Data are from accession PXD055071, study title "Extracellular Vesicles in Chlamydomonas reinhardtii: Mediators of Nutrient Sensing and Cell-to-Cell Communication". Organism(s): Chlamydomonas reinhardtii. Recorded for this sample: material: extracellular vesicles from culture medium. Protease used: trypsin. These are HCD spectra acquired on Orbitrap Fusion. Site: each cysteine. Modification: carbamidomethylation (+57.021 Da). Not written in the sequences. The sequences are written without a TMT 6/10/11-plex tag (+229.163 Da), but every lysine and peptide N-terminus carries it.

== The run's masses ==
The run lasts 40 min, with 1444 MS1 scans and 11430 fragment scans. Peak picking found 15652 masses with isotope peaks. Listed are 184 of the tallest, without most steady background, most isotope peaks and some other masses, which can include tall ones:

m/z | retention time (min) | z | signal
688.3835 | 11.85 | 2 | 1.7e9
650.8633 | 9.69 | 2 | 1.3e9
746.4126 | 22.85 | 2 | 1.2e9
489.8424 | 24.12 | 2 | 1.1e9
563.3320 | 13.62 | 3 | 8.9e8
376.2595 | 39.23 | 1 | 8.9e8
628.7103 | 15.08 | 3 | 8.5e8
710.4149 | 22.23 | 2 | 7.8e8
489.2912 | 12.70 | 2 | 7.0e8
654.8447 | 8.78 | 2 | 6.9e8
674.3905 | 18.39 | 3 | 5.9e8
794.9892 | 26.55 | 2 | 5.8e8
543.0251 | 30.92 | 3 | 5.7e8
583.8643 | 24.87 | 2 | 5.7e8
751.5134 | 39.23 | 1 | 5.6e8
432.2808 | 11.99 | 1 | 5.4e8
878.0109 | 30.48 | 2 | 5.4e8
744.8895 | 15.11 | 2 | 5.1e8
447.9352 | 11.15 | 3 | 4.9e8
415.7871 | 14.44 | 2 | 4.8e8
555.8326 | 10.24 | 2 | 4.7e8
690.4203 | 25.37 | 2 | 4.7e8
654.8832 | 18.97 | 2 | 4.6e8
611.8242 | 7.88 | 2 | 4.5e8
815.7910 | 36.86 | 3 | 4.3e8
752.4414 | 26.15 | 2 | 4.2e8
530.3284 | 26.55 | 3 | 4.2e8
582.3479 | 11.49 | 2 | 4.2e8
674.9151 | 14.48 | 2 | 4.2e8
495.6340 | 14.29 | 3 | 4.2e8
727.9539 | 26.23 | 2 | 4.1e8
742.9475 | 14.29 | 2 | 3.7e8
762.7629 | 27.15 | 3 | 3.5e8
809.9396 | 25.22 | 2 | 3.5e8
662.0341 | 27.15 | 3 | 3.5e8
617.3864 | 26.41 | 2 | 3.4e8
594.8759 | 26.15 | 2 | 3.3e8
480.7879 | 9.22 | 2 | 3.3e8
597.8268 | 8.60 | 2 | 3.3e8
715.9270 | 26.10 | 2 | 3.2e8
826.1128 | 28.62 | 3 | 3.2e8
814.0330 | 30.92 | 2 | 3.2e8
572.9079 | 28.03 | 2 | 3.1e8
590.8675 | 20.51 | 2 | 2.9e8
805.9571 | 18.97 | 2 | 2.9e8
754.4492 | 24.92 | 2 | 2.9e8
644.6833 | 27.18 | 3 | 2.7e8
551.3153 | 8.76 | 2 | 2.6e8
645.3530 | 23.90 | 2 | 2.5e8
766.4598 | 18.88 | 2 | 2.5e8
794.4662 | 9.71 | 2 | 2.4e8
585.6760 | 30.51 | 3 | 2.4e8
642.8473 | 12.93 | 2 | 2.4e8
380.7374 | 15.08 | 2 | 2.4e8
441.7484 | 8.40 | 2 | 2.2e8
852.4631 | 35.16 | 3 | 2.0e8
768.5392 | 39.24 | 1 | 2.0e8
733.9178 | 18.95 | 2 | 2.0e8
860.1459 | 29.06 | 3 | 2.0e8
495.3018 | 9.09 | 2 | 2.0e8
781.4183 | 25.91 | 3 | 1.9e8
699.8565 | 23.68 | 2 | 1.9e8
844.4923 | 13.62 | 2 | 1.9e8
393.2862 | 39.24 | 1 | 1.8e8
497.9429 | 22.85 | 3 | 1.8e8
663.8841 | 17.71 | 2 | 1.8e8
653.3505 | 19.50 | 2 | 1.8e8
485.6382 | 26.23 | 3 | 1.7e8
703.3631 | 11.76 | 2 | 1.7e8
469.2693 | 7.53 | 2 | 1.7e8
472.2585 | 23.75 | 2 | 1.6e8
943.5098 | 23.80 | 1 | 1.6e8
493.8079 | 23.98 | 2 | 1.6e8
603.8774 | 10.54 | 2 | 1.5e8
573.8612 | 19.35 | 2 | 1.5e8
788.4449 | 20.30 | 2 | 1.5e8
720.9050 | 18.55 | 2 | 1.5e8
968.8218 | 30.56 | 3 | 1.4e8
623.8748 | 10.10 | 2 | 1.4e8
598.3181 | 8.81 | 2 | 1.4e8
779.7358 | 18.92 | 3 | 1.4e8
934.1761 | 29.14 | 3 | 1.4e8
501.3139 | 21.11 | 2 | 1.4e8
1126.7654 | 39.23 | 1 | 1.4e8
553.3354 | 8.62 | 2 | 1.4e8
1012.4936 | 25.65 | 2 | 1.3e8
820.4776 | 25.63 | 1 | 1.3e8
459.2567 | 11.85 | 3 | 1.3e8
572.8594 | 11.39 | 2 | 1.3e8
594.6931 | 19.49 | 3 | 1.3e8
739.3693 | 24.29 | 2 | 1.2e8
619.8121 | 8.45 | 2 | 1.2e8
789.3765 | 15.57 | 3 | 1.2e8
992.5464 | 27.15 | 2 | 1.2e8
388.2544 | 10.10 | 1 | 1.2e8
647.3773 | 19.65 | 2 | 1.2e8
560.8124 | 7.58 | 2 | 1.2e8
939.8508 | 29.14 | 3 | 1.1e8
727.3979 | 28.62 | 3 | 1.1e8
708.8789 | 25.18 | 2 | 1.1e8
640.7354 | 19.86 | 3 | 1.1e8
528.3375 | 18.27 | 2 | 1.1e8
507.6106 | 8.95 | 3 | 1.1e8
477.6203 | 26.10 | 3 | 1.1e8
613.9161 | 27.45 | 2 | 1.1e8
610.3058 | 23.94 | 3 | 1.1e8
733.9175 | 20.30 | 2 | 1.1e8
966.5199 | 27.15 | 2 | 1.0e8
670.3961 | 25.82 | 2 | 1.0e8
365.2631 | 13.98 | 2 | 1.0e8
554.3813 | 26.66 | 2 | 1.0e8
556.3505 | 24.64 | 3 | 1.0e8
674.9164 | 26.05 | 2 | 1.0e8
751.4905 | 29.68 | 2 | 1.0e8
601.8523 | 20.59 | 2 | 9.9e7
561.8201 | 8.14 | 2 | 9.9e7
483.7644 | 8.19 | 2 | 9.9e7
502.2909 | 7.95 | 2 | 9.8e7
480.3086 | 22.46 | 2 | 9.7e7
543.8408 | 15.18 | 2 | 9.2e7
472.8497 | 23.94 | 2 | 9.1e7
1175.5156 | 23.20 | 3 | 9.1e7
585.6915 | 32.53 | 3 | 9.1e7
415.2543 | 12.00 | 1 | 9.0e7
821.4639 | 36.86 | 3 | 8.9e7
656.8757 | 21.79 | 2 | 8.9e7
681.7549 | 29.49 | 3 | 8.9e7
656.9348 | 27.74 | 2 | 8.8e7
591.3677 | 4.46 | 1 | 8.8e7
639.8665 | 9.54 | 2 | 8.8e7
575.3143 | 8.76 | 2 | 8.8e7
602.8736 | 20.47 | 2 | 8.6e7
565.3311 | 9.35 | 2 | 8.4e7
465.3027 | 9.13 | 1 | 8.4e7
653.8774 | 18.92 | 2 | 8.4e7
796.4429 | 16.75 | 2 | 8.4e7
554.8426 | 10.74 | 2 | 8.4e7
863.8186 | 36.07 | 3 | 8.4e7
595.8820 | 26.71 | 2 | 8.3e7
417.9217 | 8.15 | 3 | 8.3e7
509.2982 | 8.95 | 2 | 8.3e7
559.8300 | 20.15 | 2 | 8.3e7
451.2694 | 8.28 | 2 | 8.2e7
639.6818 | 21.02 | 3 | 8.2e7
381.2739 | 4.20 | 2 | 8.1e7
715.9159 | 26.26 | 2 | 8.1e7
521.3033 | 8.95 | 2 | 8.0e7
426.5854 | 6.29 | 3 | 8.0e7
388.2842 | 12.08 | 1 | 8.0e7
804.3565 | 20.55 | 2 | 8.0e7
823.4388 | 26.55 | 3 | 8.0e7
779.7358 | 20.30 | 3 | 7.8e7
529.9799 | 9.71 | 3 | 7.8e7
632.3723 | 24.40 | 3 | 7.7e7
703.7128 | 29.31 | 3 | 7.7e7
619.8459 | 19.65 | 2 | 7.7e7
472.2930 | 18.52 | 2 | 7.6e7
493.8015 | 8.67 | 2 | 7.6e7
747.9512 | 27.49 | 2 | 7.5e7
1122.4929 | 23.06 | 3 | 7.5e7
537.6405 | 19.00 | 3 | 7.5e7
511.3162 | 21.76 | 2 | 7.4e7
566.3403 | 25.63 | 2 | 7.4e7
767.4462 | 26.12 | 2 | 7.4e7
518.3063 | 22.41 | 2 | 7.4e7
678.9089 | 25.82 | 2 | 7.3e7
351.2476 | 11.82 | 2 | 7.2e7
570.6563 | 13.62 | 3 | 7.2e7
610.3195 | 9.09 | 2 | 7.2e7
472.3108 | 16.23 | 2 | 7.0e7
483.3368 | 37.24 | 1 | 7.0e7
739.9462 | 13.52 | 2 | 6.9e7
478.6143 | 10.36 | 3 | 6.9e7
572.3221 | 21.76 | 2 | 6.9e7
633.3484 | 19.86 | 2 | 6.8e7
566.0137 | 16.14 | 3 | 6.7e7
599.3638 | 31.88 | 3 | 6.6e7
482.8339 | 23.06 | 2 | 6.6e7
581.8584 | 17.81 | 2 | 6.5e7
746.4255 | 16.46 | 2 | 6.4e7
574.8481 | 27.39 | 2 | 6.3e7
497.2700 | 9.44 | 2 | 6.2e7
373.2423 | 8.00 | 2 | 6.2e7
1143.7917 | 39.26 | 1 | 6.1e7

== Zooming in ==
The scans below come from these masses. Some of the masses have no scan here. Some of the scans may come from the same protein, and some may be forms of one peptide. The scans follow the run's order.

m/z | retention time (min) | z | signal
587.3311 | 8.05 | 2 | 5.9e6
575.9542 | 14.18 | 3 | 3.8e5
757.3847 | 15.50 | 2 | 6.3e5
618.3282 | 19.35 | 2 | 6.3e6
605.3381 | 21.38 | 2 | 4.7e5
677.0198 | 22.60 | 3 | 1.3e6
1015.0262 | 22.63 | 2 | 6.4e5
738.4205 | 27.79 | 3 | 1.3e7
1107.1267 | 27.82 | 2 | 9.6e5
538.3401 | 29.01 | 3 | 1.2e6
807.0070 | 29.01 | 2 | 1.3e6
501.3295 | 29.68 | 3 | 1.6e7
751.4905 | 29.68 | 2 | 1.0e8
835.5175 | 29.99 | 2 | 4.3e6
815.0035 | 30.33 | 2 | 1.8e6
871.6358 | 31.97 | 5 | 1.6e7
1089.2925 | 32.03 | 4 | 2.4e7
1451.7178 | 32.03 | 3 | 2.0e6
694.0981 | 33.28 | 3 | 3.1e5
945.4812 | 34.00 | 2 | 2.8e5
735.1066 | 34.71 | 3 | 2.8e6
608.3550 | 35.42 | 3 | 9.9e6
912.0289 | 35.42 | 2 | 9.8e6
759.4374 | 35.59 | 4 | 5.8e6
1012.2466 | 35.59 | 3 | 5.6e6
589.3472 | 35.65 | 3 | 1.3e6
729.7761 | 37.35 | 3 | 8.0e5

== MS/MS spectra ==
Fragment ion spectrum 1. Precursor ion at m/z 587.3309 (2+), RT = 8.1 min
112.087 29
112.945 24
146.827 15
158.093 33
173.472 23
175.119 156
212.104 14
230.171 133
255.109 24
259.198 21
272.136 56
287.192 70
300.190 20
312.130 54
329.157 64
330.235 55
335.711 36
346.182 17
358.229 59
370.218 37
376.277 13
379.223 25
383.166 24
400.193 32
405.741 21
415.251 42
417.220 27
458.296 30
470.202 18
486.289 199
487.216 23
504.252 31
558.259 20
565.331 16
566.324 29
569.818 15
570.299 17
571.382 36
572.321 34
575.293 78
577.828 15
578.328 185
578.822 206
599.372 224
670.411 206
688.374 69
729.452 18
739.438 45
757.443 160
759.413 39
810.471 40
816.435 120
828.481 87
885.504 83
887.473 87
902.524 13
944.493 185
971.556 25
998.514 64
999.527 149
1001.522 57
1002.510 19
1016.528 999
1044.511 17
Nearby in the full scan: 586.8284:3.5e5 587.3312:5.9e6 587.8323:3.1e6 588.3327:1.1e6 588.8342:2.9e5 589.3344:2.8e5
Interpreted peaks:
175.119: y1
346.182: y3
417.220: y4
504.252: y5
575.293: y6
688.374: y7
759.413: y8
816.435: y9
887.473: y10
287.192: b1
358.229: b2
415.251: b3
486.289: b4
599.372: b5
670.411: b6
757.443: b7
828.481: b8
885.504: b9
158.093: y1-NH3
272.136: y2-NH3
329.157: y3-NH3
400.193: y4-NH3
558.259: y6-NH3
739.438: b7-H2O
810.471: b8-H2O
259.198: a1
330.235: a2
458.296: a4
571.382: a5
729.452: a7
578.328: precursor-H2O++
578.822: precursor-NH3++
112.087: imm R-NH3
230.171: cleaved tag
Likeliest peptide: GAGAIASAGNR [99%]
Protein: Uncharacterized protein (CHLRE_18g750047v5, A0A2K3CNK7)

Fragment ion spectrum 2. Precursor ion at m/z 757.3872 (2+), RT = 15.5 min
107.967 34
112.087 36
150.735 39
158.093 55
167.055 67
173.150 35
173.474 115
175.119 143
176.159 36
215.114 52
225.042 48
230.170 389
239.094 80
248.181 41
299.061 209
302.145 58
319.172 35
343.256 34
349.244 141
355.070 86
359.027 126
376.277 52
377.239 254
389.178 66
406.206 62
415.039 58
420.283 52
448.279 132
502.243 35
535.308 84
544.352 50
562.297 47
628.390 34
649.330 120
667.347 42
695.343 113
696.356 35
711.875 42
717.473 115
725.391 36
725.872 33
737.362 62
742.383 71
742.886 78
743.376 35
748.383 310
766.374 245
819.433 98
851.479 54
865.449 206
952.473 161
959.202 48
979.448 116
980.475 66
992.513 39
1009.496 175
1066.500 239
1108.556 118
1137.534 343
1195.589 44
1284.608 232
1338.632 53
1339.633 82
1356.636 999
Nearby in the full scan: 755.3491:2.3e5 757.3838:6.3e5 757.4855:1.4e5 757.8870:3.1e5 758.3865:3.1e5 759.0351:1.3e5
Interpreted peaks:
175.119: y1
319.172: y3
406.206: y4
562.297: y6
649.330: y7
748.383: y8
819.433: y9
979.448: y10
1066.500: y11
1137.534: y12
377.239: b1
448.279: b2
535.308: b3
695.343: b4
766.374: b5
865.449: b6
952.473: b7
1009.496: b8
1108.556: b9
1195.589: b10
1339.633: b12
158.093: y1-NH3
215.114: y2-NH3
302.145: y3-NH3
389.178: y4-NH3
349.244: a1
420.283: a2
667.347: a4
112.087: imm R-NH3
230.170: cleaved tag
Likeliest peptide: FASCAVSGVSSGR [99%]
Protein: Uncharacterized protein (CHLRE_18g750047v5, A0A2K3CNK7)

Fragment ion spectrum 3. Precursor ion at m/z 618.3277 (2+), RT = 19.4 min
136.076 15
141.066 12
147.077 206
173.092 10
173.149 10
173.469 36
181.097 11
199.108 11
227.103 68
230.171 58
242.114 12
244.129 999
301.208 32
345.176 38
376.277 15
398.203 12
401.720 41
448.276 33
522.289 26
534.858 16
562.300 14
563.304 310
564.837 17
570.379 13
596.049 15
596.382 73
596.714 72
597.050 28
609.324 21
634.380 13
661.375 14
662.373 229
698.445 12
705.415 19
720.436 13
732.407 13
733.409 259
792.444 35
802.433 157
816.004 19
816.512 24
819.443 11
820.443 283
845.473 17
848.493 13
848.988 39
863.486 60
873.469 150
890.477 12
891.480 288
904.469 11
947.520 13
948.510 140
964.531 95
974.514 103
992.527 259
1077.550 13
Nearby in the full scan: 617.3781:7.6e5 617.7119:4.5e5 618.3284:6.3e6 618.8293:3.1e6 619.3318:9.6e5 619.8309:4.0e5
Interpreted peaks:
147.077: y1
244.129: y2
345.176: y3
301.208: b1
448.276: b2
563.304: b3
662.373: b4
733.409: b5
820.443: b6
891.480: b7
992.527: b8
227.103: y2-NH3
398.203: y4-H2O
802.433: b6-H2O
873.469: b7-H2O
974.514: b8-H2O
634.380: a4
705.415: a5
792.444: a6
863.486: a7
964.531: a8
609.324: precursor-H2O++
173.092: internal AT
181.097: internal TP-H2O
199.108: internal TP
230.171: cleaved tag
Likeliest peptide: AFDVASATPQ [99%]
Protein: Uncharacterized protein (CHLRE_18g750047v5, A0A2K3CNK7)

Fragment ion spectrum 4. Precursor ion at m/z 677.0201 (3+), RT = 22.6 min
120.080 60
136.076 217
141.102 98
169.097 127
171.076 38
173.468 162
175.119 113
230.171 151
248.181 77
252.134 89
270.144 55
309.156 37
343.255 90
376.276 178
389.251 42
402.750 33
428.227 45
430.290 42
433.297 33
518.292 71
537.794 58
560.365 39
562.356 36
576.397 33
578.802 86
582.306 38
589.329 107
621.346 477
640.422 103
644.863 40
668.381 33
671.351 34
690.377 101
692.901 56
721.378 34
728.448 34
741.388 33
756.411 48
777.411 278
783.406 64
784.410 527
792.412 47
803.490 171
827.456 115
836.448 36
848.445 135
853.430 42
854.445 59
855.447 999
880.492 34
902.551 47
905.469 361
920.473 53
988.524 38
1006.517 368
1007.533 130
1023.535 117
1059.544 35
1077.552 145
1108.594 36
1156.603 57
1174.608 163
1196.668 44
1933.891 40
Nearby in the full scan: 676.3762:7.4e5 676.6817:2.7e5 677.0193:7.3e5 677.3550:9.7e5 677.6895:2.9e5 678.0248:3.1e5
Interpreted peaks:
175.119: y1
389.251: y3
518.292: y4
589.329: y5
690.377: y6
777.411: y7
848.445: y8
905.469: y9
1006.517: y10
1077.552: y11
1174.608: y12
343.255: b1
621.346: b3
784.410: b4
855.447: b5
1023.535: b7
1059.544: y11-H2O
1156.603: y12-H2O
578.802: y12-H2O++
756.411: a4
827.456: a5
671.351: precursor-NH3+++
141.102: internal AP-CO
169.097: internal AP
252.134: internal PAT-H2O
270.144: internal PAT
136.076: imm Y
230.171: cleaved tag
Likeliest peptide: LYDYAPATGASTAEITR [99%]
Protein: Uncharacterized protein (CHLRE_18g750047v5, A0A2K3CNK7)

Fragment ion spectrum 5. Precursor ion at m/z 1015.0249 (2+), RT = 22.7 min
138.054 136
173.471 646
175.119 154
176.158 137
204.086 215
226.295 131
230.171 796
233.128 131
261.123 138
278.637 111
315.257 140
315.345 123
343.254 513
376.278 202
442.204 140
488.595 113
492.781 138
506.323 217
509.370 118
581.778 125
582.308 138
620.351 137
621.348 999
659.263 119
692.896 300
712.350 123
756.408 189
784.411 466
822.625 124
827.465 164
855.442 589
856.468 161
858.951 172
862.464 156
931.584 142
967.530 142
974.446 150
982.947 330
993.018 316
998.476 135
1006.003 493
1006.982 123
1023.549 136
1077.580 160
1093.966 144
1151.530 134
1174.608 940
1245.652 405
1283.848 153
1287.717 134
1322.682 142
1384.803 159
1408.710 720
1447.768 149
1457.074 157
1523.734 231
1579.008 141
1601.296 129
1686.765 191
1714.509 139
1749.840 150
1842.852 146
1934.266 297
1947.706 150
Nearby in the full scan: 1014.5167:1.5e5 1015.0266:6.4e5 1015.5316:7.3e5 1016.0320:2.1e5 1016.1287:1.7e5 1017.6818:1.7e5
Same neutral mass as scan 4, in a different charge state and at about the same time. The peaks in common include scan 4's b1, b3, b4, b5, b7, y1 and y12.
Interpreted peaks:
175.119: y1
1174.608: y12
1245.652: y13
1408.710: y14
1523.734: y15
343.254: b1
506.323: b2
621.348: b3
784.411: b4
855.442: b5
1023.549: b7
315.257: a1
1006.003: precursor-H2O++
230.171: cleaved tag
Likeliest peptide: LYDYAPATGASTAEITR [90%]
Protein: Uncharacterized protein (CHLRE_18g750047v5, A0A2K3CNK7)

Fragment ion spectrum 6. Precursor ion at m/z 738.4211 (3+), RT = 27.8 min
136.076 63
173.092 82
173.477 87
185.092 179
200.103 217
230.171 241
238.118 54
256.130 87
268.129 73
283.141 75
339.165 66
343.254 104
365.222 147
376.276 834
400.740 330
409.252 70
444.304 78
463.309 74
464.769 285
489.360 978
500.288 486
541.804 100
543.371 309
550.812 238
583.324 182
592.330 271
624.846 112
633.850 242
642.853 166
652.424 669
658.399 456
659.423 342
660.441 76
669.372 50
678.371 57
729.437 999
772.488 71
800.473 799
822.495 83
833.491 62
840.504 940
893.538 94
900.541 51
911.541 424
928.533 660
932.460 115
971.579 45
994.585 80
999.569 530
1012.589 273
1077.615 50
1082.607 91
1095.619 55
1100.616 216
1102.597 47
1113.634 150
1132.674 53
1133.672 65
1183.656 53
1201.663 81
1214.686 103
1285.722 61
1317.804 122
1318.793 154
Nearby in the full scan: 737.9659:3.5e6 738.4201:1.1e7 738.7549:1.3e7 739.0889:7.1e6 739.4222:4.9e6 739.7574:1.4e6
Interpreted peaks:
376.276: y1
489.360: y2
652.424: y3
840.504: y5
911.541: y6
1012.589: y7
1113.634: y8
1214.686: y9
1285.722: y10
343.254: b1
444.304: b2
543.371: b3
658.399: b4
729.437: b5
800.473: b6
928.533: b7
999.569: b8
1100.616: b9
1201.663: b10
822.495: y5-H2O
893.538: y6-H2O
994.585: y7-H2O
1095.619: y8-H2O
1082.607: b9-H2O
1183.656: b10-H2O
900.541: a7
971.579: a8
173.092: internal AT
200.103: internal AQ
136.076: imm Y
230.171: cleaved tag
Likeliest peptide: LTVN(deam)AAQATTTATSYLK [99%]
Protein: Uncharacterized protein (CHLRE_18g750047v5, A0A2K3CNK7)

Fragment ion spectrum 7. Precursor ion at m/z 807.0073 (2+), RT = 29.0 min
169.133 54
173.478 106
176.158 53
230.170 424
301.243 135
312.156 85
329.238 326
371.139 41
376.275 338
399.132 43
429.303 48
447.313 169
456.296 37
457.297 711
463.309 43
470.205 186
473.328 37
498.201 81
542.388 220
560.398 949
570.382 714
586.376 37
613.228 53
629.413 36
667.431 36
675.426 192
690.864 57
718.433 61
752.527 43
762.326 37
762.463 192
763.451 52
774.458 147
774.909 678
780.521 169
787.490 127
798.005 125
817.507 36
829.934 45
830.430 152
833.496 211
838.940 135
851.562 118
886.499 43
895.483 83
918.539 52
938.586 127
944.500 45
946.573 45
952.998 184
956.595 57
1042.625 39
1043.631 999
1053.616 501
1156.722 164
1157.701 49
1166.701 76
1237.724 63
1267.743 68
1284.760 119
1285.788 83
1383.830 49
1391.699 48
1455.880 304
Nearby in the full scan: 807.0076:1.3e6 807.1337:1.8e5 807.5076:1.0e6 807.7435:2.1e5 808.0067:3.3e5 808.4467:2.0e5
Interpreted peaks:
376.275: y1
447.313: y2
560.398: y3
675.426: y4
762.463: y5
833.496: y6
946.573: y7
1043.631: y8
1156.722: y9
1284.760: y10
329.238: b1
457.297: b2
570.382: b3
667.431: b4
780.521: b5
851.562: b6
938.586: b7
1053.616: b8
1166.701: b9
1237.724: b10
1267.743: y10-NH3
301.243: a1
429.303: a2
542.388: a3
752.527: a5
798.005: precursor-H2O++
230.170: cleaved tag
Likeliest peptide: VQLPIASDLAK [99%]
Protein: Uncharacterized protein (CHLRE_18g750047v5, A0A2K3CNK7)

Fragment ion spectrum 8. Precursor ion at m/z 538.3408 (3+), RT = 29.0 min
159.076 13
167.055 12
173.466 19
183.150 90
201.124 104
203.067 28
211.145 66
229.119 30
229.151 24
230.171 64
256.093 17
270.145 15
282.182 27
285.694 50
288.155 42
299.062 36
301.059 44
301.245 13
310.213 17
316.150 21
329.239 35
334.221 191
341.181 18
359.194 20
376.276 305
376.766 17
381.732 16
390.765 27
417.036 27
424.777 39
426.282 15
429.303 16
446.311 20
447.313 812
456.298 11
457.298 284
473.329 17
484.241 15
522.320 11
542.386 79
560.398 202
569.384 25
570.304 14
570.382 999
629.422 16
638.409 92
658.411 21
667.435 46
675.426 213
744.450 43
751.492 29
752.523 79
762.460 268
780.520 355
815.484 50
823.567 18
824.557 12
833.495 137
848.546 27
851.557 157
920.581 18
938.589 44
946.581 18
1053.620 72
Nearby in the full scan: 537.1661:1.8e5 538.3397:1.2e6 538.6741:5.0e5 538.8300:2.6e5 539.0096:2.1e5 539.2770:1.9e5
Same neutral mass as scan 7, at another charge and at about the same time. Recurring here: that scan's b8, y1, y2, y3, y4, y5, y6 and y7.
Interpreted peaks:
376.276: y1
447.313: y2
560.398: y3
675.426: y4
762.460: y5
381.732: y5++
833.495: y6
946.581: y7
522.320: y8++
329.239: b1
457.298: b2
570.382: b3
667.435: b4
780.520: b5
851.557: b6
938.589: b7
1053.620: b8
744.450: y5-H2O
815.484: y6-H2O
920.581: b7-H2O
301.245: a1
429.303: a2
542.386: a3
752.523: a5
823.567: a6
159.076: internal AS
183.150: internal LP-CO
201.124: internal DL-CO
203.067: internal SD
211.145: internal LP
229.119: internal DL
282.182: internal PIA
316.150: internal SDL
484.241: internal PIASD
230.171: cleaved tag
Likeliest peptide: VQLPIASDLAK [99%]
Protein: Uncharacterized protein (CHLRE_18g750047v5, A0A2K3CNK7)

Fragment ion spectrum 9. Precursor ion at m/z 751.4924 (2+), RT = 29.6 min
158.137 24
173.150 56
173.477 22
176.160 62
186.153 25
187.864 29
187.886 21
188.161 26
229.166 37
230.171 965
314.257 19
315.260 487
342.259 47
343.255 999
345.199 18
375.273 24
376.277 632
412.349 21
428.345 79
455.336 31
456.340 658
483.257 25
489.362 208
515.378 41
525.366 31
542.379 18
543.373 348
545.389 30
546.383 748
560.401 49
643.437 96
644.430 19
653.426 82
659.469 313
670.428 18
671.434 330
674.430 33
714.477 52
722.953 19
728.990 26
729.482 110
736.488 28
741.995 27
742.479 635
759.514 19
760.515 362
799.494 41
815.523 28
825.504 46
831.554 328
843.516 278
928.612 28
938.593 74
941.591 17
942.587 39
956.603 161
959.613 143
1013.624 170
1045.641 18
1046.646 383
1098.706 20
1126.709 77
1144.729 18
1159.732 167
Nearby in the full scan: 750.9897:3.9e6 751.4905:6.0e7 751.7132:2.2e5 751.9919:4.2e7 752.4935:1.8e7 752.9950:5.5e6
Interpreted peaks:
376.277: y1
489.362: y2
546.383: y3
659.469: y4
760.515: y5
831.554: y6
959.613: y7
1046.646: y8
1159.732: y9
343.255: b1
456.340: b2
543.373: b3
671.434: b4
843.516: b6
956.603: b7
1013.624: b8
1126.709: b9
942.587: y7-NH3
525.366: b3-H2O
653.426: b4-H2O
825.504: b6-H2O
938.593: b7-H2O
315.260: a1
428.345: a2
515.378: a3
643.437: a4
815.523: a6
928.612: a7
230.171: cleaved tag
Likeliest peptide: ILSQATLGLK [99%]
Protein: Uncharacterized protein (CHLRE_18g750047v5, A0A2K3CNK7)

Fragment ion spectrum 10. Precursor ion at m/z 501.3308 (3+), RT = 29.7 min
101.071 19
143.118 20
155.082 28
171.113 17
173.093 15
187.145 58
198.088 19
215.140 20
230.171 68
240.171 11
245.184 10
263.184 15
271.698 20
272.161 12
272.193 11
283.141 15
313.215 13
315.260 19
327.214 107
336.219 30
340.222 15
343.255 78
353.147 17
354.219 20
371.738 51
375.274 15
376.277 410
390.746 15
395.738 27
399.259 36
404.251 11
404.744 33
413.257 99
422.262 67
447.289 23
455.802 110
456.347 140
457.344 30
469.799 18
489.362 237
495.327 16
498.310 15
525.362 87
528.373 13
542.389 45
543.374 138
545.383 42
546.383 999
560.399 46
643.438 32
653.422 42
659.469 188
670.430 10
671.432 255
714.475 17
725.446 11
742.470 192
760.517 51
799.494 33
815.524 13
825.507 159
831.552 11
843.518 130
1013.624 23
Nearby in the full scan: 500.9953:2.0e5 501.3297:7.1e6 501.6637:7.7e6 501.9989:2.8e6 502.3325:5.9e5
The same neutral mass as scan 9, at another charge and at about the same time. The peaks in common include that scan's b6, b8, y1, y2, y3, y4, y5 and y6.
Interpreted peaks:
376.277: y1
489.362: y2
245.184: y2++
546.383: y3
659.469: y4
760.517: y5
831.552: y6
343.255: b1
543.374: b3
671.432: b4
742.470: b5
843.518: b6
1013.624: b8
528.373: y3-H2O
525.362: b3-H2O
653.422: b4-H2O
725.446: b5-NH3
825.507: b6-H2O
315.260: a1
643.438: a4
714.475: a5
815.524: a6
495.327: precursor-H2O+++
143.118: internal LG-CO
155.082: internal AT-H2O
171.113: internal LG
173.093: internal AT
187.145: internal TL-CO
215.140: internal TL
272.161: internal TLG
101.071: imm Q
230.171: cleaved tag
Likeliest peptide: ILSQATLGLK [99%]
Protein: Uncharacterized protein (CHLRE_18g750047v5, A0A2K3CNK7)

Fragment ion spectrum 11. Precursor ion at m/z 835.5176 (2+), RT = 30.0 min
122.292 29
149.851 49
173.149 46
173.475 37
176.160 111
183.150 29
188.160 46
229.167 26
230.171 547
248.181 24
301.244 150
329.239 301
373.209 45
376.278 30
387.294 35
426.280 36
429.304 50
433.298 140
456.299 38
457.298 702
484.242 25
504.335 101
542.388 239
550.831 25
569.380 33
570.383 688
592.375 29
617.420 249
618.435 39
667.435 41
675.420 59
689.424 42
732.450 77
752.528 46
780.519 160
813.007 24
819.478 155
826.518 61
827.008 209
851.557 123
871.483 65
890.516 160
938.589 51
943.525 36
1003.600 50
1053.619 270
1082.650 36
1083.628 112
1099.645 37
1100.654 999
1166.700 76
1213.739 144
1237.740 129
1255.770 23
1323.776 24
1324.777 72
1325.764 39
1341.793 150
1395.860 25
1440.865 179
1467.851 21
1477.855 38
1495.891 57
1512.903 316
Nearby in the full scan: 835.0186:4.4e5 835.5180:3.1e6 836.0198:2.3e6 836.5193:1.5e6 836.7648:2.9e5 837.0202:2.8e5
Interpreted peaks: none made
Likeliest peptide: not identified

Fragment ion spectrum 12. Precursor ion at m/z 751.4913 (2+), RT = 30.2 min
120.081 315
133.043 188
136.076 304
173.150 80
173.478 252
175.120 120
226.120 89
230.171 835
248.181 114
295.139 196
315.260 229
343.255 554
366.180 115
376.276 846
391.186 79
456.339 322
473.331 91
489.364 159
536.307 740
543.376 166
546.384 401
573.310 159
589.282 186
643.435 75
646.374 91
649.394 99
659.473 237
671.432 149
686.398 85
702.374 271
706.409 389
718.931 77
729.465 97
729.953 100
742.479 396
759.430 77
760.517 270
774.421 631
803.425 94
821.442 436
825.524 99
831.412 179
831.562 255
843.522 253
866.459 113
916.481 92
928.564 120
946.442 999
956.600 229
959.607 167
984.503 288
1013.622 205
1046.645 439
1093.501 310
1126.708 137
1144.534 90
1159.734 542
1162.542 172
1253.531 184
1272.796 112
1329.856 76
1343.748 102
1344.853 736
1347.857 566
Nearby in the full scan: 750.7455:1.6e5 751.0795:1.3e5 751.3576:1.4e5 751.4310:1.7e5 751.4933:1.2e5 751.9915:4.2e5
Same precursor as scan 9. Recurring here: that scan's y2, y3, y4, y5, y6, y7, y8 and y9.
Interpreted peaks:
376.276: y1
489.364: y2
546.384: y3
659.473: y4
760.517: y5
831.562: y6
959.607: y7
1046.645: y8
1159.734: y9
343.255: b1
456.339: b2
543.376: b3
671.432: b4
742.479: b5
843.522: b6
956.600: b7
1013.622: b8
1126.708: b9
315.260: a1
643.435: a4
230.171: cleaved tag
Likeliest peptide: ILSQATLGLK [99%]
Protein: Uncharacterized protein (CHLRE_18g750047v5, A0A2K3CNK7)

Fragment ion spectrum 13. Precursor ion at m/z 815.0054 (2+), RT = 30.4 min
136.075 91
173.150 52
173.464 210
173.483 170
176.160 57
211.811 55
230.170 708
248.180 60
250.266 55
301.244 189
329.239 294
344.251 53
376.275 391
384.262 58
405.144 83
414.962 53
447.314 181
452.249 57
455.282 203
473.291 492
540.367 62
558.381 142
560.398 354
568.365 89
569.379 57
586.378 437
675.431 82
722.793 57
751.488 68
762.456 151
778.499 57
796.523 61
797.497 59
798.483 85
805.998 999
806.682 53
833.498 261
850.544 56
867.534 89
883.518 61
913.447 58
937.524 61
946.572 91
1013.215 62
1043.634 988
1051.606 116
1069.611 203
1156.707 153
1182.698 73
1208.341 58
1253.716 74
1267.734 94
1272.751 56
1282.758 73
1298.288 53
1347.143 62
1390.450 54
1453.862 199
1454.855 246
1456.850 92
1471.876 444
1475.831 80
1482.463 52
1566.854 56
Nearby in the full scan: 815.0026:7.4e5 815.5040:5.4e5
Interpreted peaks: none made
Likeliest peptide: none found

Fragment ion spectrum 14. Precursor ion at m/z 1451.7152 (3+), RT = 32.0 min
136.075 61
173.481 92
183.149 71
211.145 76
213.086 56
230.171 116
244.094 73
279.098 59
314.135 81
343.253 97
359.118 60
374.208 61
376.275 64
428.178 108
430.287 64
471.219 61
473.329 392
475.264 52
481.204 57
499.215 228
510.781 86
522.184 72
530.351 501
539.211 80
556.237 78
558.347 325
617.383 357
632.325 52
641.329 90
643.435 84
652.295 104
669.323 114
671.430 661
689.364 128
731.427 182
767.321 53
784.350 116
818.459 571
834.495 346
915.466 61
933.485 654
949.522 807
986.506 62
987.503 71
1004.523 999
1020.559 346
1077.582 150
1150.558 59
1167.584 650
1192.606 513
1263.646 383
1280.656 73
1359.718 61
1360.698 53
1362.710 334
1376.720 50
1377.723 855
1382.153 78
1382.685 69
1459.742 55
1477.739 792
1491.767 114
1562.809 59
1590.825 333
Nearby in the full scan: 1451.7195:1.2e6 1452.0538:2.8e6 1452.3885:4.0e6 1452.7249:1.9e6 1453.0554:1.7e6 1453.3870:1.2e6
Interpreted peaks:
376.275: y1
473.329: y2
530.351: y3
617.383: y4
731.427: y5
818.459: y6
933.485: y7
1004.523: y8
1167.584: y9
1377.723: y11
689.364: y11++
1491.767: y12
343.253: b1
430.287: b2
558.347: b4
671.430: b5
834.495: b6
949.522: b7
1020.559: b8
1077.582: b9
1192.606: b10
1263.646: b11
1362.710: b12
1477.739: b13
1590.825: b14
986.506: y8-H2O
987.503: y8-NH3
1150.558: y9-NH3
632.325: y10-NH3++
1359.718: y11-H2O
1360.698: y11-NH3
1459.742: b13-H2O
643.435: a5
183.149: internal IP-CO
211.145: internal IP
213.086: internal PD
244.094: internal DAG
279.098: internal YD
314.135: internal PDT
359.118: internal DAGD
374.208: internal PLY
428.178: internal PDTN
499.215: internal PDTNA
556.237: internal PDTNAG
136.075: imm Y
230.171: cleaved tag
Likeliest peptide: LSGAIYDAGDAVDIPDTNAGLN(deam)GATATSNPLYADSNSGPK [70%]; or LSGAIYDAGDAVDIPDTN(deam)AGLNGATATSNPLYADSNSGPK [15%]; or something unlisted [15%]
Protein: Uncharacterized protein (CHLRE_18g750047v5, A0A2K3CNK7)

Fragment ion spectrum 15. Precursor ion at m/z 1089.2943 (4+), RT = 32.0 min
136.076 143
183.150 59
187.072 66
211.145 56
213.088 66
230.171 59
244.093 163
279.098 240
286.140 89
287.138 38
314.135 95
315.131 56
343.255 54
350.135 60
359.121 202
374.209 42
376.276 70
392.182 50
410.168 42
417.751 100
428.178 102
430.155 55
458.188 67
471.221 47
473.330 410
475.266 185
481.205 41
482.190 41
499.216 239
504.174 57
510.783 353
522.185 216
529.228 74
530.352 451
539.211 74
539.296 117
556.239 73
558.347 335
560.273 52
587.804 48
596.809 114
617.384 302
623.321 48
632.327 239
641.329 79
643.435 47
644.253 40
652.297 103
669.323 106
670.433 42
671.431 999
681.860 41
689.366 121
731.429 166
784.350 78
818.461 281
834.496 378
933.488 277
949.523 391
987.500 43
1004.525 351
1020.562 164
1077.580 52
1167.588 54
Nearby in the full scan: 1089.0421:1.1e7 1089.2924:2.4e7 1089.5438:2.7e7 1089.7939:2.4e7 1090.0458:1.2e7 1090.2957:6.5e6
Interpreted peaks:
376.276: y1
473.330: y2
530.352: y3
617.384: y4
731.429: y5
818.461: y6
933.488: y7
1004.525: y8
1167.588: y9
689.366: y11++
343.255: b1
558.347: b4
671.431: b5
834.496: b6
949.523: b7
1020.562: b8
1077.580: b9
987.500: y8-NH3
632.327: y10-NH3++
643.435: a5
183.150: internal IP-CO
187.072: internal DA
211.145: internal IP
213.088: internal PD
244.093: internal DAG
279.098: internal YD
286.140: internal DAV
287.138: internal TNA
314.135: internal PDT
315.131: internal AGDA
350.135: internal YDA
359.121: internal DAGD
374.209: internal PLY
392.182: internal IYD
428.178: internal PDTN
499.216: internal PDTNA
556.239: internal PDTNAG
560.273: internal PLYAD
136.076: imm Y
230.171: cleaved tag
Likeliest peptide: LSGAIYDAGDAVDIPDTNAGLN(deam)GATATSNPLYADSNSGPK picked at isotope +1 [60%]; or LSGAIYDAGDAVDIPDTN(deam)AGLNGATATSNPLYADSNSGPK picked at isotope +1 [10%]; or LSGAIYDAGDAVDIPDTNAGLNGATATSN(deam)PLYADSNSGPK picked at isotope +1 [10%]; or LSGAIYDAGDAVDIPDTNAGLNGATATSNPLYADSNSGPK picked at isotope +2 [5%]
A deamidated peptide is hard to tell from a heavier isotope of the unmodified one.
Protein: Uncharacterized protein (CHLRE_18g750047v5, A0A2K3CNK7)

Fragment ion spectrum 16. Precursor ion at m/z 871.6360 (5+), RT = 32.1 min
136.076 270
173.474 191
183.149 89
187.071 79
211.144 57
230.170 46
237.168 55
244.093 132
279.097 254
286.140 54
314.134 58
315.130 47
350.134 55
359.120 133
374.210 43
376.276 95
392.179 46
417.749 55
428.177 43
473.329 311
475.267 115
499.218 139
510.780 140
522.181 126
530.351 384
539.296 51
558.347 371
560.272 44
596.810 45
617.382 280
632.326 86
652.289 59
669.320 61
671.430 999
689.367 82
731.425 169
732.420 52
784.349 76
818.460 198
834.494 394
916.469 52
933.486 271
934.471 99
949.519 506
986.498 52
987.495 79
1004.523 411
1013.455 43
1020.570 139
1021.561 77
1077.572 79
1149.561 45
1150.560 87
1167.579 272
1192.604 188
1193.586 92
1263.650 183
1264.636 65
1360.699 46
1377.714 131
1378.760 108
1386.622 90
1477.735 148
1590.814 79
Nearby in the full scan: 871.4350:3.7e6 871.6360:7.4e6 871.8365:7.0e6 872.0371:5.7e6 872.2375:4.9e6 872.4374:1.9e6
Interpreted peaks:
376.276: y1
473.329: y2
237.168: y2++
530.351: y3
617.382: y4
731.425: y5
818.460: y6
933.486: y7
1004.523: y8
1167.579: y9
1377.714: y11
689.367: y11++
558.347: b4
671.430: b5
834.494: b6
949.519: b7
1077.572: b9
1192.604: b10
1263.650: b11
1477.735: b13
1590.814: b14
916.469: y7-NH3
987.495: y8-NH3
1150.560: y9-NH3
632.326: y10-NH3++
1360.699: y11-NH3
183.149: internal IP-CO
187.071: internal DA
211.144: internal IP
244.093: internal DAG
279.097: internal YD
286.140: internal DAV
314.134: internal PDT
315.130: internal AGDA
350.134: internal YDA
359.120: internal DAGD
374.210: internal PLY
392.179: internal IYD
428.177: internal PDTN
499.218: internal PDTNA
560.272: internal PLYAD
136.076: imm Y
230.170: cleaved tag
Likeliest peptide: LSGAIYDAGDAVDIPDTNAGLN(deam)GATATSNPLYADSNSGPK picked at isotope +1 [60%]; or LSGAIYDAGDAVDIPDTNAGLNGATATSN(deam)PLYADSNSGPK picked at isotope +1 [15%]; or LSGAIYDAGDAVDIPDTN(deam)AGLNGATATSNPLYADSNSGPK picked at isotope +1 [10%]
Protein: Uncharacterized protein (CHLRE_18g750047v5, A0A2K3CNK7)

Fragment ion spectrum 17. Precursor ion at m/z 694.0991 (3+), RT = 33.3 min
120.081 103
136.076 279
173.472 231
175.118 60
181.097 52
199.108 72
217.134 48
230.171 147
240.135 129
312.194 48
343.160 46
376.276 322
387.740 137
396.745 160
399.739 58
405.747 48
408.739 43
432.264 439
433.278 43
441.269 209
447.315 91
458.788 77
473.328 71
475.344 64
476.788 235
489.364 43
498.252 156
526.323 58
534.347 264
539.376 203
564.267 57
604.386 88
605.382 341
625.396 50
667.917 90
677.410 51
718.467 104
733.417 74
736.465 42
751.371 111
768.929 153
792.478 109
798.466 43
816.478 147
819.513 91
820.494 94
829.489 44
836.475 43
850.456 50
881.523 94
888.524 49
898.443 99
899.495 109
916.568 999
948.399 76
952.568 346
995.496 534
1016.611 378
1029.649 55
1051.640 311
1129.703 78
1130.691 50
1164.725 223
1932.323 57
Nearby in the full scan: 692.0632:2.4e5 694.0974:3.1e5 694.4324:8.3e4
Interpreted peaks:
376.276: y1
447.315: y2
534.347: y3
605.382: y4
718.467: y5
819.513: y6
916.568: y7
458.788: y7++
1029.649: y8
539.376: b3
881.523: b7
952.568: b8
1051.640: b9
1164.725: b10
792.478: b6-H2O
312.194: internal IPT
343.160: internal PSSA
230.171: cleaved tag
Likeliest peptide: VPLPSSAAVIPTIASAK [99%]
Protein: Uncharacterized protein (CHLRE_18g750047v5, A0A2K3CNK7)

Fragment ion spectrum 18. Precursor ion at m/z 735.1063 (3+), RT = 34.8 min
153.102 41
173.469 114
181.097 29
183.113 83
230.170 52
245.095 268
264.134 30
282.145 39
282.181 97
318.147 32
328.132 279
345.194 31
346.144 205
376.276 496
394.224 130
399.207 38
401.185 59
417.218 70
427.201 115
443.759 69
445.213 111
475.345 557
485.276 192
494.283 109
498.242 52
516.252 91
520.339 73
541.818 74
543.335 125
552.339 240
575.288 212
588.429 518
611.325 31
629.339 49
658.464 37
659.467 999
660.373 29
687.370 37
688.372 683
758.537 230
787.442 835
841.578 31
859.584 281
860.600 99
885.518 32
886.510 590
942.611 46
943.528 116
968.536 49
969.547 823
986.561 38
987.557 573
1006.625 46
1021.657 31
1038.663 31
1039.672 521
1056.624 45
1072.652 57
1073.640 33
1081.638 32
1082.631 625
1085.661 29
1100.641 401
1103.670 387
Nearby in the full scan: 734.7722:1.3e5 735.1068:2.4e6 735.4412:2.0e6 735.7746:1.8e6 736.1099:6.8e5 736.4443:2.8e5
Interpreted peaks:
376.276: y1
475.345: y2
588.429: y3
659.467: y4
758.537: y5
859.584: y6
1006.625: y7
1103.670: y8
552.339: y8++
345.194: b1
575.288: b3
688.372: b4
787.442: b5
886.510: b6
987.557: b7
1100.641: b8
841.578: y6-H2O
1039.672: y8-CH4SO
1085.661: y8-H2O
520.339: y8-CH4SO++
543.335: y8-H2O++
969.547: b7-H2O
1082.631: b8-H2O
660.373: a4
1072.652: a8
245.095: internal PM(ox)
328.132: internal PM(ox)T-H2O
346.144: internal PM(ox)T
445.213: internal PM(ox)TV
516.252: internal PM(ox)TVA
230.170: cleaved tag
Likeliest peptide: DTEIVVTLPM(ox)TVALVK [99%]
Protein: Uncharacterized protein (CHLRE_18g750047v5, A0A2K3CNK7)

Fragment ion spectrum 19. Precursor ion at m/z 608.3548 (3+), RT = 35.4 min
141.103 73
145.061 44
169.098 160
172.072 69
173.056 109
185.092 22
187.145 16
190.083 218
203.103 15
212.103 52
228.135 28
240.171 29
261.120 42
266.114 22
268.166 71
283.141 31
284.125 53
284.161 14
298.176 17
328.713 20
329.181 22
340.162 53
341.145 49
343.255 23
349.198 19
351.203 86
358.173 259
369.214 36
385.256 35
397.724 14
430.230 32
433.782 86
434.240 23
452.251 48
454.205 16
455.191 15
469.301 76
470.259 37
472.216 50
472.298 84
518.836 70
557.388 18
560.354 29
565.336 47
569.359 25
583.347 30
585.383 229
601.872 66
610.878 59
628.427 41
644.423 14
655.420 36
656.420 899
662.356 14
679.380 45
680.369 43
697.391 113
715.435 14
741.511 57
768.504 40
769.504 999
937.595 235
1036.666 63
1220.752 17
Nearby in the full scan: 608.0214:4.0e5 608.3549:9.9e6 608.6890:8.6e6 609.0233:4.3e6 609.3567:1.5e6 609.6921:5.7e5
Interpreted peaks:
190.083: y2
261.120: y3
358.173: y4
472.216: y5
343.255: b1
472.298: b2
585.383: b3
656.420: b4
769.504: b5
937.595: b7
1036.666: b8
172.072: y2-H2O
173.056: y2-NH3
340.162: y4-H2O
341.145: y4-NH3
455.191: y5-NH3
1220.752: b10-H2O
557.388: a3
628.427: a4
741.511: a5
141.103: internal PA-CO
169.098: internal PA
185.092: internal TT-H2O
203.103: internal TT
212.103: internal NP
228.135: internal IN
268.166: internal PAV
283.141: internal NPA
329.181: internal TIN
369.214: internal PAVT
430.230: internal TTIN
470.259: internal PAVTT
583.347: internal PAVTTI
Likeliest peptide: LELALPAVTTINPANG [99%]
Protein: Uncharacterized protein (CHLRE_18g750047v5, A0A2K3CNK7)

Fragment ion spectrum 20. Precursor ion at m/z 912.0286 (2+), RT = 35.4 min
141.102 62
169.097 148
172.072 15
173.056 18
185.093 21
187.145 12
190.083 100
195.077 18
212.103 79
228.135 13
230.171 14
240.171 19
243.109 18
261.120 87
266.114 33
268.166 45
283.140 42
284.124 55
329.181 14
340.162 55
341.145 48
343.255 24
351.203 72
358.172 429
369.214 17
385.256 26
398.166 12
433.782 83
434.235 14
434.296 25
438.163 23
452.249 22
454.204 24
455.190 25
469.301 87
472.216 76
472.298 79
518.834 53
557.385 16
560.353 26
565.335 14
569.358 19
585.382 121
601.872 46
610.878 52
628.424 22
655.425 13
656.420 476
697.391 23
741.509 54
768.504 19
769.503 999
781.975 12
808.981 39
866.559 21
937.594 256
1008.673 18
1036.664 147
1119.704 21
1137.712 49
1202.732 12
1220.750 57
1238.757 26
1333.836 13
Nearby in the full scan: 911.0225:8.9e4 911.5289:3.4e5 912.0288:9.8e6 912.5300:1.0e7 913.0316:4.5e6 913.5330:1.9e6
Same neutral mass as scan 19, at another charge and at about the same time. The peaks in common include that scan's b4, b5, b7, b8, y2, y3, y4 and y5.
Interpreted peaks:
190.083: y2
261.120: y3
358.172: y4
472.216: y5
343.255: b1
472.298: b2
585.382: b3
656.420: b4
769.503: b5
866.559: b6
937.594: b7
1036.664: b8
1137.712: b9
1238.757: b10
172.072: y2-H2O
173.056: y2-NH3
243.109: y3-H2O
340.162: y4-H2O
341.145: y4-NH3
455.190: y5-NH3
1119.704: b9-H2O
1220.750: b10-H2O
1333.836: b11-H2O
557.385: a3
628.424: a4
741.509: a5
1008.673: a8
141.102: internal PA-CO
169.097: internal PA
212.103: internal NP
228.135: internal IN
268.166: internal PAV
283.140: internal NPA
329.181: internal TIN
369.214: internal PAVT
230.171: cleaved tag
Likeliest peptide: LELALPAVTTINPANG [99%]
Protein: Uncharacterized protein (CHLRE_18g750047v5, A0A2K3CNK7)

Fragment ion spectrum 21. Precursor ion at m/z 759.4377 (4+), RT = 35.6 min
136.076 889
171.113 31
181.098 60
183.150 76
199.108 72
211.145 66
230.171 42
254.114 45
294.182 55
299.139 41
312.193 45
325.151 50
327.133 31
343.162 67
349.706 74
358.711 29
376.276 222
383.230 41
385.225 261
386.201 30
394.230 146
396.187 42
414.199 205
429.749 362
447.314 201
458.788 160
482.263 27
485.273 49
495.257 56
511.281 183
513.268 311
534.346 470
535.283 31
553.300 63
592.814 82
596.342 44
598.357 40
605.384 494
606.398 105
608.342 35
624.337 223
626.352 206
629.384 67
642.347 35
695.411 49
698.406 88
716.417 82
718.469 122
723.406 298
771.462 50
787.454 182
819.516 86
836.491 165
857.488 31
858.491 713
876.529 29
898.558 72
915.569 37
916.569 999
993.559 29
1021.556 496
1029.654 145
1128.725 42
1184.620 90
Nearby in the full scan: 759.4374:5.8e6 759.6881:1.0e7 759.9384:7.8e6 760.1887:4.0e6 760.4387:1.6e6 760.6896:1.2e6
Against scan 17, the neutral mass is about 954.45 Da heavier. The peaks in common include scan 17's y2, y3, y4, y5, y6, y7, y7++ and y8.
Interpreted peaks:
376.276: y1
447.314: y2
534.346: y3
605.384: y4
718.469: y5
819.516: y6
916.569: y7
458.788: y7++
1029.654: y8
1128.725: y9
771.462: y14++
876.529: y16++
629.384: b5
716.417: b6
787.454: b7
858.491: b8
1021.556: b9
1184.620: b10
898.558: y7-H2O
698.406: b6-H2O
993.559: a9
171.113: internal AV
181.098: internal PT-H2O
183.150: internal PL-CO
199.108: internal PT
211.145: internal PL
294.182: internal IPT-H2O
299.139: internal YY-CO
312.193: internal IPT
327.133: internal YY
343.162: internal PSSA
383.230: internal PTIA
414.199: internal PSSAA
482.263: internal PLPSS
513.268: internal PSSAAV
553.300: internal PLPSSA
136.076: imm Y
230.171: cleaved tag
Likeliest peptide: LGTGASAAYYVPLPSSAAVIPTIASAK [99%]
Protein: Uncharacterized protein (CHLRE_18g750047v5, A0A2K3CNK7)

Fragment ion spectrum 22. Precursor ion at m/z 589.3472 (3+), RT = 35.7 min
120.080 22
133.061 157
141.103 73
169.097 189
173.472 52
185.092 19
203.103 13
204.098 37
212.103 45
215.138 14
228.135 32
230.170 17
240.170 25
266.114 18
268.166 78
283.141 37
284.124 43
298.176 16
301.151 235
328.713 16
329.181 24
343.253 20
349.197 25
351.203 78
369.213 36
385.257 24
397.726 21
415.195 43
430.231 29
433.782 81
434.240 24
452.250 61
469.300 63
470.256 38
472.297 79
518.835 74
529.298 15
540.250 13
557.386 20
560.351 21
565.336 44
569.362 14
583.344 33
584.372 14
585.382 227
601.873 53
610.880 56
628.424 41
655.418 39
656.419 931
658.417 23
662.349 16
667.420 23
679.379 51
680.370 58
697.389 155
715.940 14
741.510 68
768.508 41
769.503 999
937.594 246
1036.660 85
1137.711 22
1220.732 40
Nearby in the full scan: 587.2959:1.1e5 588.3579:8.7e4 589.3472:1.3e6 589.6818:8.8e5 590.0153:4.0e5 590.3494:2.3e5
Against scan 19, the neutral mass is about 57.02 Da lighter. Shared peaks include that scan's b1, b2, b3, b4, b5, b7 and b8. Shifted by that mass: scan 19's y2 to 133.061 (y1 here), y3 to 204.098 (y2 here), y4 to 301.151 (y3 here), y5 to 415.195 (y4 here).
Interpreted peaks:
133.061: y1
204.098: y2
301.151: y3
415.195: y4
343.253: b1
472.297: b2
585.382: b3
656.419: b4
769.503: b5
937.594: b7
1036.660: b8
1137.711: b9
283.141: y3-H2O
284.124: y3-NH3
557.386: a3
628.424: a4
741.510: a5
583.344: precursor-H2O+++
141.103: internal PA-CO
169.097: internal PA
185.092: internal TT-H2O
203.103: internal TT
212.103: internal NP
215.138: internal TI
228.135: internal IN
268.166: internal PAV
329.181: internal TIN
369.213: internal PAVT
430.231: internal TTIN
230.170: cleaved tag
Likeliest peptide: LELALPAVTTINPAN [99%]
Protein: Uncharacterized protein (CHLRE_18g750047v5, A0A2K3CNK7)

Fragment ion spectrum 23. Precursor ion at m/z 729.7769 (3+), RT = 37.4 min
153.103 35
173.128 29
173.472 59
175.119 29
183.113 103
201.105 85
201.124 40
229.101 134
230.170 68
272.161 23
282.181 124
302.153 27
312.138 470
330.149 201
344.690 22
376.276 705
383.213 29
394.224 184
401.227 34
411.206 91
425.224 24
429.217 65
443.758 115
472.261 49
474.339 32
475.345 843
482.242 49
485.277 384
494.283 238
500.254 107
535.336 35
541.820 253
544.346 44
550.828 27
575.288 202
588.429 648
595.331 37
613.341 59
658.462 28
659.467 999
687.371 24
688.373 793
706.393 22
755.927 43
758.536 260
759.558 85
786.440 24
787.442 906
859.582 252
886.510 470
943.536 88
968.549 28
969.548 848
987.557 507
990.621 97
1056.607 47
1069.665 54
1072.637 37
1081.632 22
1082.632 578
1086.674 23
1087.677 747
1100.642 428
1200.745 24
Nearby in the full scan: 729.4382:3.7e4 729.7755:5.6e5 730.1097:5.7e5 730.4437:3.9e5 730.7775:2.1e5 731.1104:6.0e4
Relative to scan 18, this peptide measures about 15.99 Da lighter. Recurring here: scan 18's b7, b8, y1, y2, y3, y4, y5 and y6. Shifted by that mass, divided by the ion's charge: that scan's y7 to 990.621, y8 to 1087.677, y8++ to 544.346.
Interpreted peaks:
376.276: y1
475.345: y2
588.429: y3
659.467: y4
758.536: y5
859.582: y6
990.621: y7
1087.677: y8
544.346: y8++
575.288: b3
688.373: b4
787.442: b5
886.510: b6
987.557: b7
1100.642: b8
1069.665: y8-H2O
535.336: y8-H2O++
969.548: b7-H2O
1082.632: b8-H2O
173.128: internal VT-CO
183.113: internal VT-H2O
201.105: internal PM-CO
201.124: internal VT
229.101: internal PM
272.161: internal TVA
312.138: internal PMT-H2O
330.149: internal PMT
429.217: internal PMTV
500.254: internal PMTVA
613.341: internal PMTVAL
230.170: cleaved tag
Likeliest peptide: DTEIVVTLPMTVALVK [99%]
Protein: Uncharacterized protein (CHLRE_18g750047v5, A0A2K3CNK7)

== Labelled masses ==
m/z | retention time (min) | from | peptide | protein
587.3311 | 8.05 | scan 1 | GAGAIASAGNR | Uncharacterized protein (A0A2K3CNK7)
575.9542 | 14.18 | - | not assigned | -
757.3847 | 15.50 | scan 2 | FASCAVSGVSSGR | Uncharacterized protein (A0A2K3CNK7)
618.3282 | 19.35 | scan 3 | AFDVASATPQ | Uncharacterized protein (A0A2K3CNK7)
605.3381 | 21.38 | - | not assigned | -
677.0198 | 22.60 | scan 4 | LYDYAPATGASTAEITR | Uncharacterized protein (A0A2K3CNK7)
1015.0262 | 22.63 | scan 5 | LYDYAPATGASTAEITR | Uncharacterized protein (A0A2K3CNK7)
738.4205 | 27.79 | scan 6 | LTVN(deam)AAQATTTATSYLK | Uncharacterized protein (A0A2K3CNK7)
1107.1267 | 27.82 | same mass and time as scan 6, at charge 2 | LTVN(deam)AAQATTTATSYLK | Uncharacterized protein (A0A2K3CNK7)
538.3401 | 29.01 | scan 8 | VQLPIASDLAK | Uncharacterized protein (A0A2K3CNK7)
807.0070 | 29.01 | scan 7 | VQLPIASDLAK | Uncharacterized protein (A0A2K3CNK7)
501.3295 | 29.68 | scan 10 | ILSQATLGLK | Uncharacterized protein (A0A2K3CNK7)
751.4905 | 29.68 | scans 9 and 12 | ILSQATLGLK | Uncharacterized protein (A0A2K3CNK7)
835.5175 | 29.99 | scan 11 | not assigned | -
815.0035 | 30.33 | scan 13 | not assigned | -
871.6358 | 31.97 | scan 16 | LSGAIYDAGDAVDIPDTNAGLN(deam)GATATSNPLYADSNSGPK picked at isotope +1 (uncertain) | Uncharacterized protein (A0A2K3CNK7)
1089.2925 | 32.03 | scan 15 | LSGAIYDAGDAVDIPDTNAGLN(deam)GATATSNPLYADSNSGPK picked at isotope +1 (uncertain) | Uncharacterized protein (A0A2K3CNK7)
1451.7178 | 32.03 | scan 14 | LSGAIYDAGDAVDIPDTNAGLN(deam)GATATSNPLYADSNSGPK (uncertain) | Uncharacterized protein (A0A2K3CNK7)
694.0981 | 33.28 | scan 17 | VPLPSSAAVIPTIASAK | Uncharacterized protein (A0A2K3CNK7)
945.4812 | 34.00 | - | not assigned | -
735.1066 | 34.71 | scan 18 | DTEIVVTLPM(ox)TVALVK | Uncharacterized protein (A0A2K3CNK7)
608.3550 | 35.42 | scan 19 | LELALPAVTTINPANG | Uncharacterized protein (A0A2K3CNK7)
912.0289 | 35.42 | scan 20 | LELALPAVTTINPANG | Uncharacterized protein (A0A2K3CNK7)
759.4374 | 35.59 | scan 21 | LGTGASAAYYVPLPSSAAVIPTIASAK | Uncharacterized protein (A0A2K3CNK7)
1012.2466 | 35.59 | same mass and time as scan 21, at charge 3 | LGTGASAAYYVPLPSSAAVIPTIASAK | Uncharacterized protein (A0A2K3CNK7)
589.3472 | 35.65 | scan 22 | LELALPAVTTINPAN | Uncharacterized protein (A0A2K3CNK7)
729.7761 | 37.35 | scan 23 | DTEIVVTLPMTVALVK | Uncharacterized protein (A0A2K3CNK7)

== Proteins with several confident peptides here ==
- Scans 1, 2, 3, 4, 5, 6, 7, 8, 9, 10, 12, 14, 15, 16, 17, 18, 19, 20, 21, 22 and 23: 13 peptides of Uncharacterized protein (CHLRE_18g750047v5, A0A2K3CNK7). These scans cover residues 1160-1186, 1346-1358, 1645-1660, 2352-2368, 2527-2537, 2595-2604, 2626-2635, 2648-2663, 2782-2792, 2817-2856 and 3006-3022 of its 4534 residues.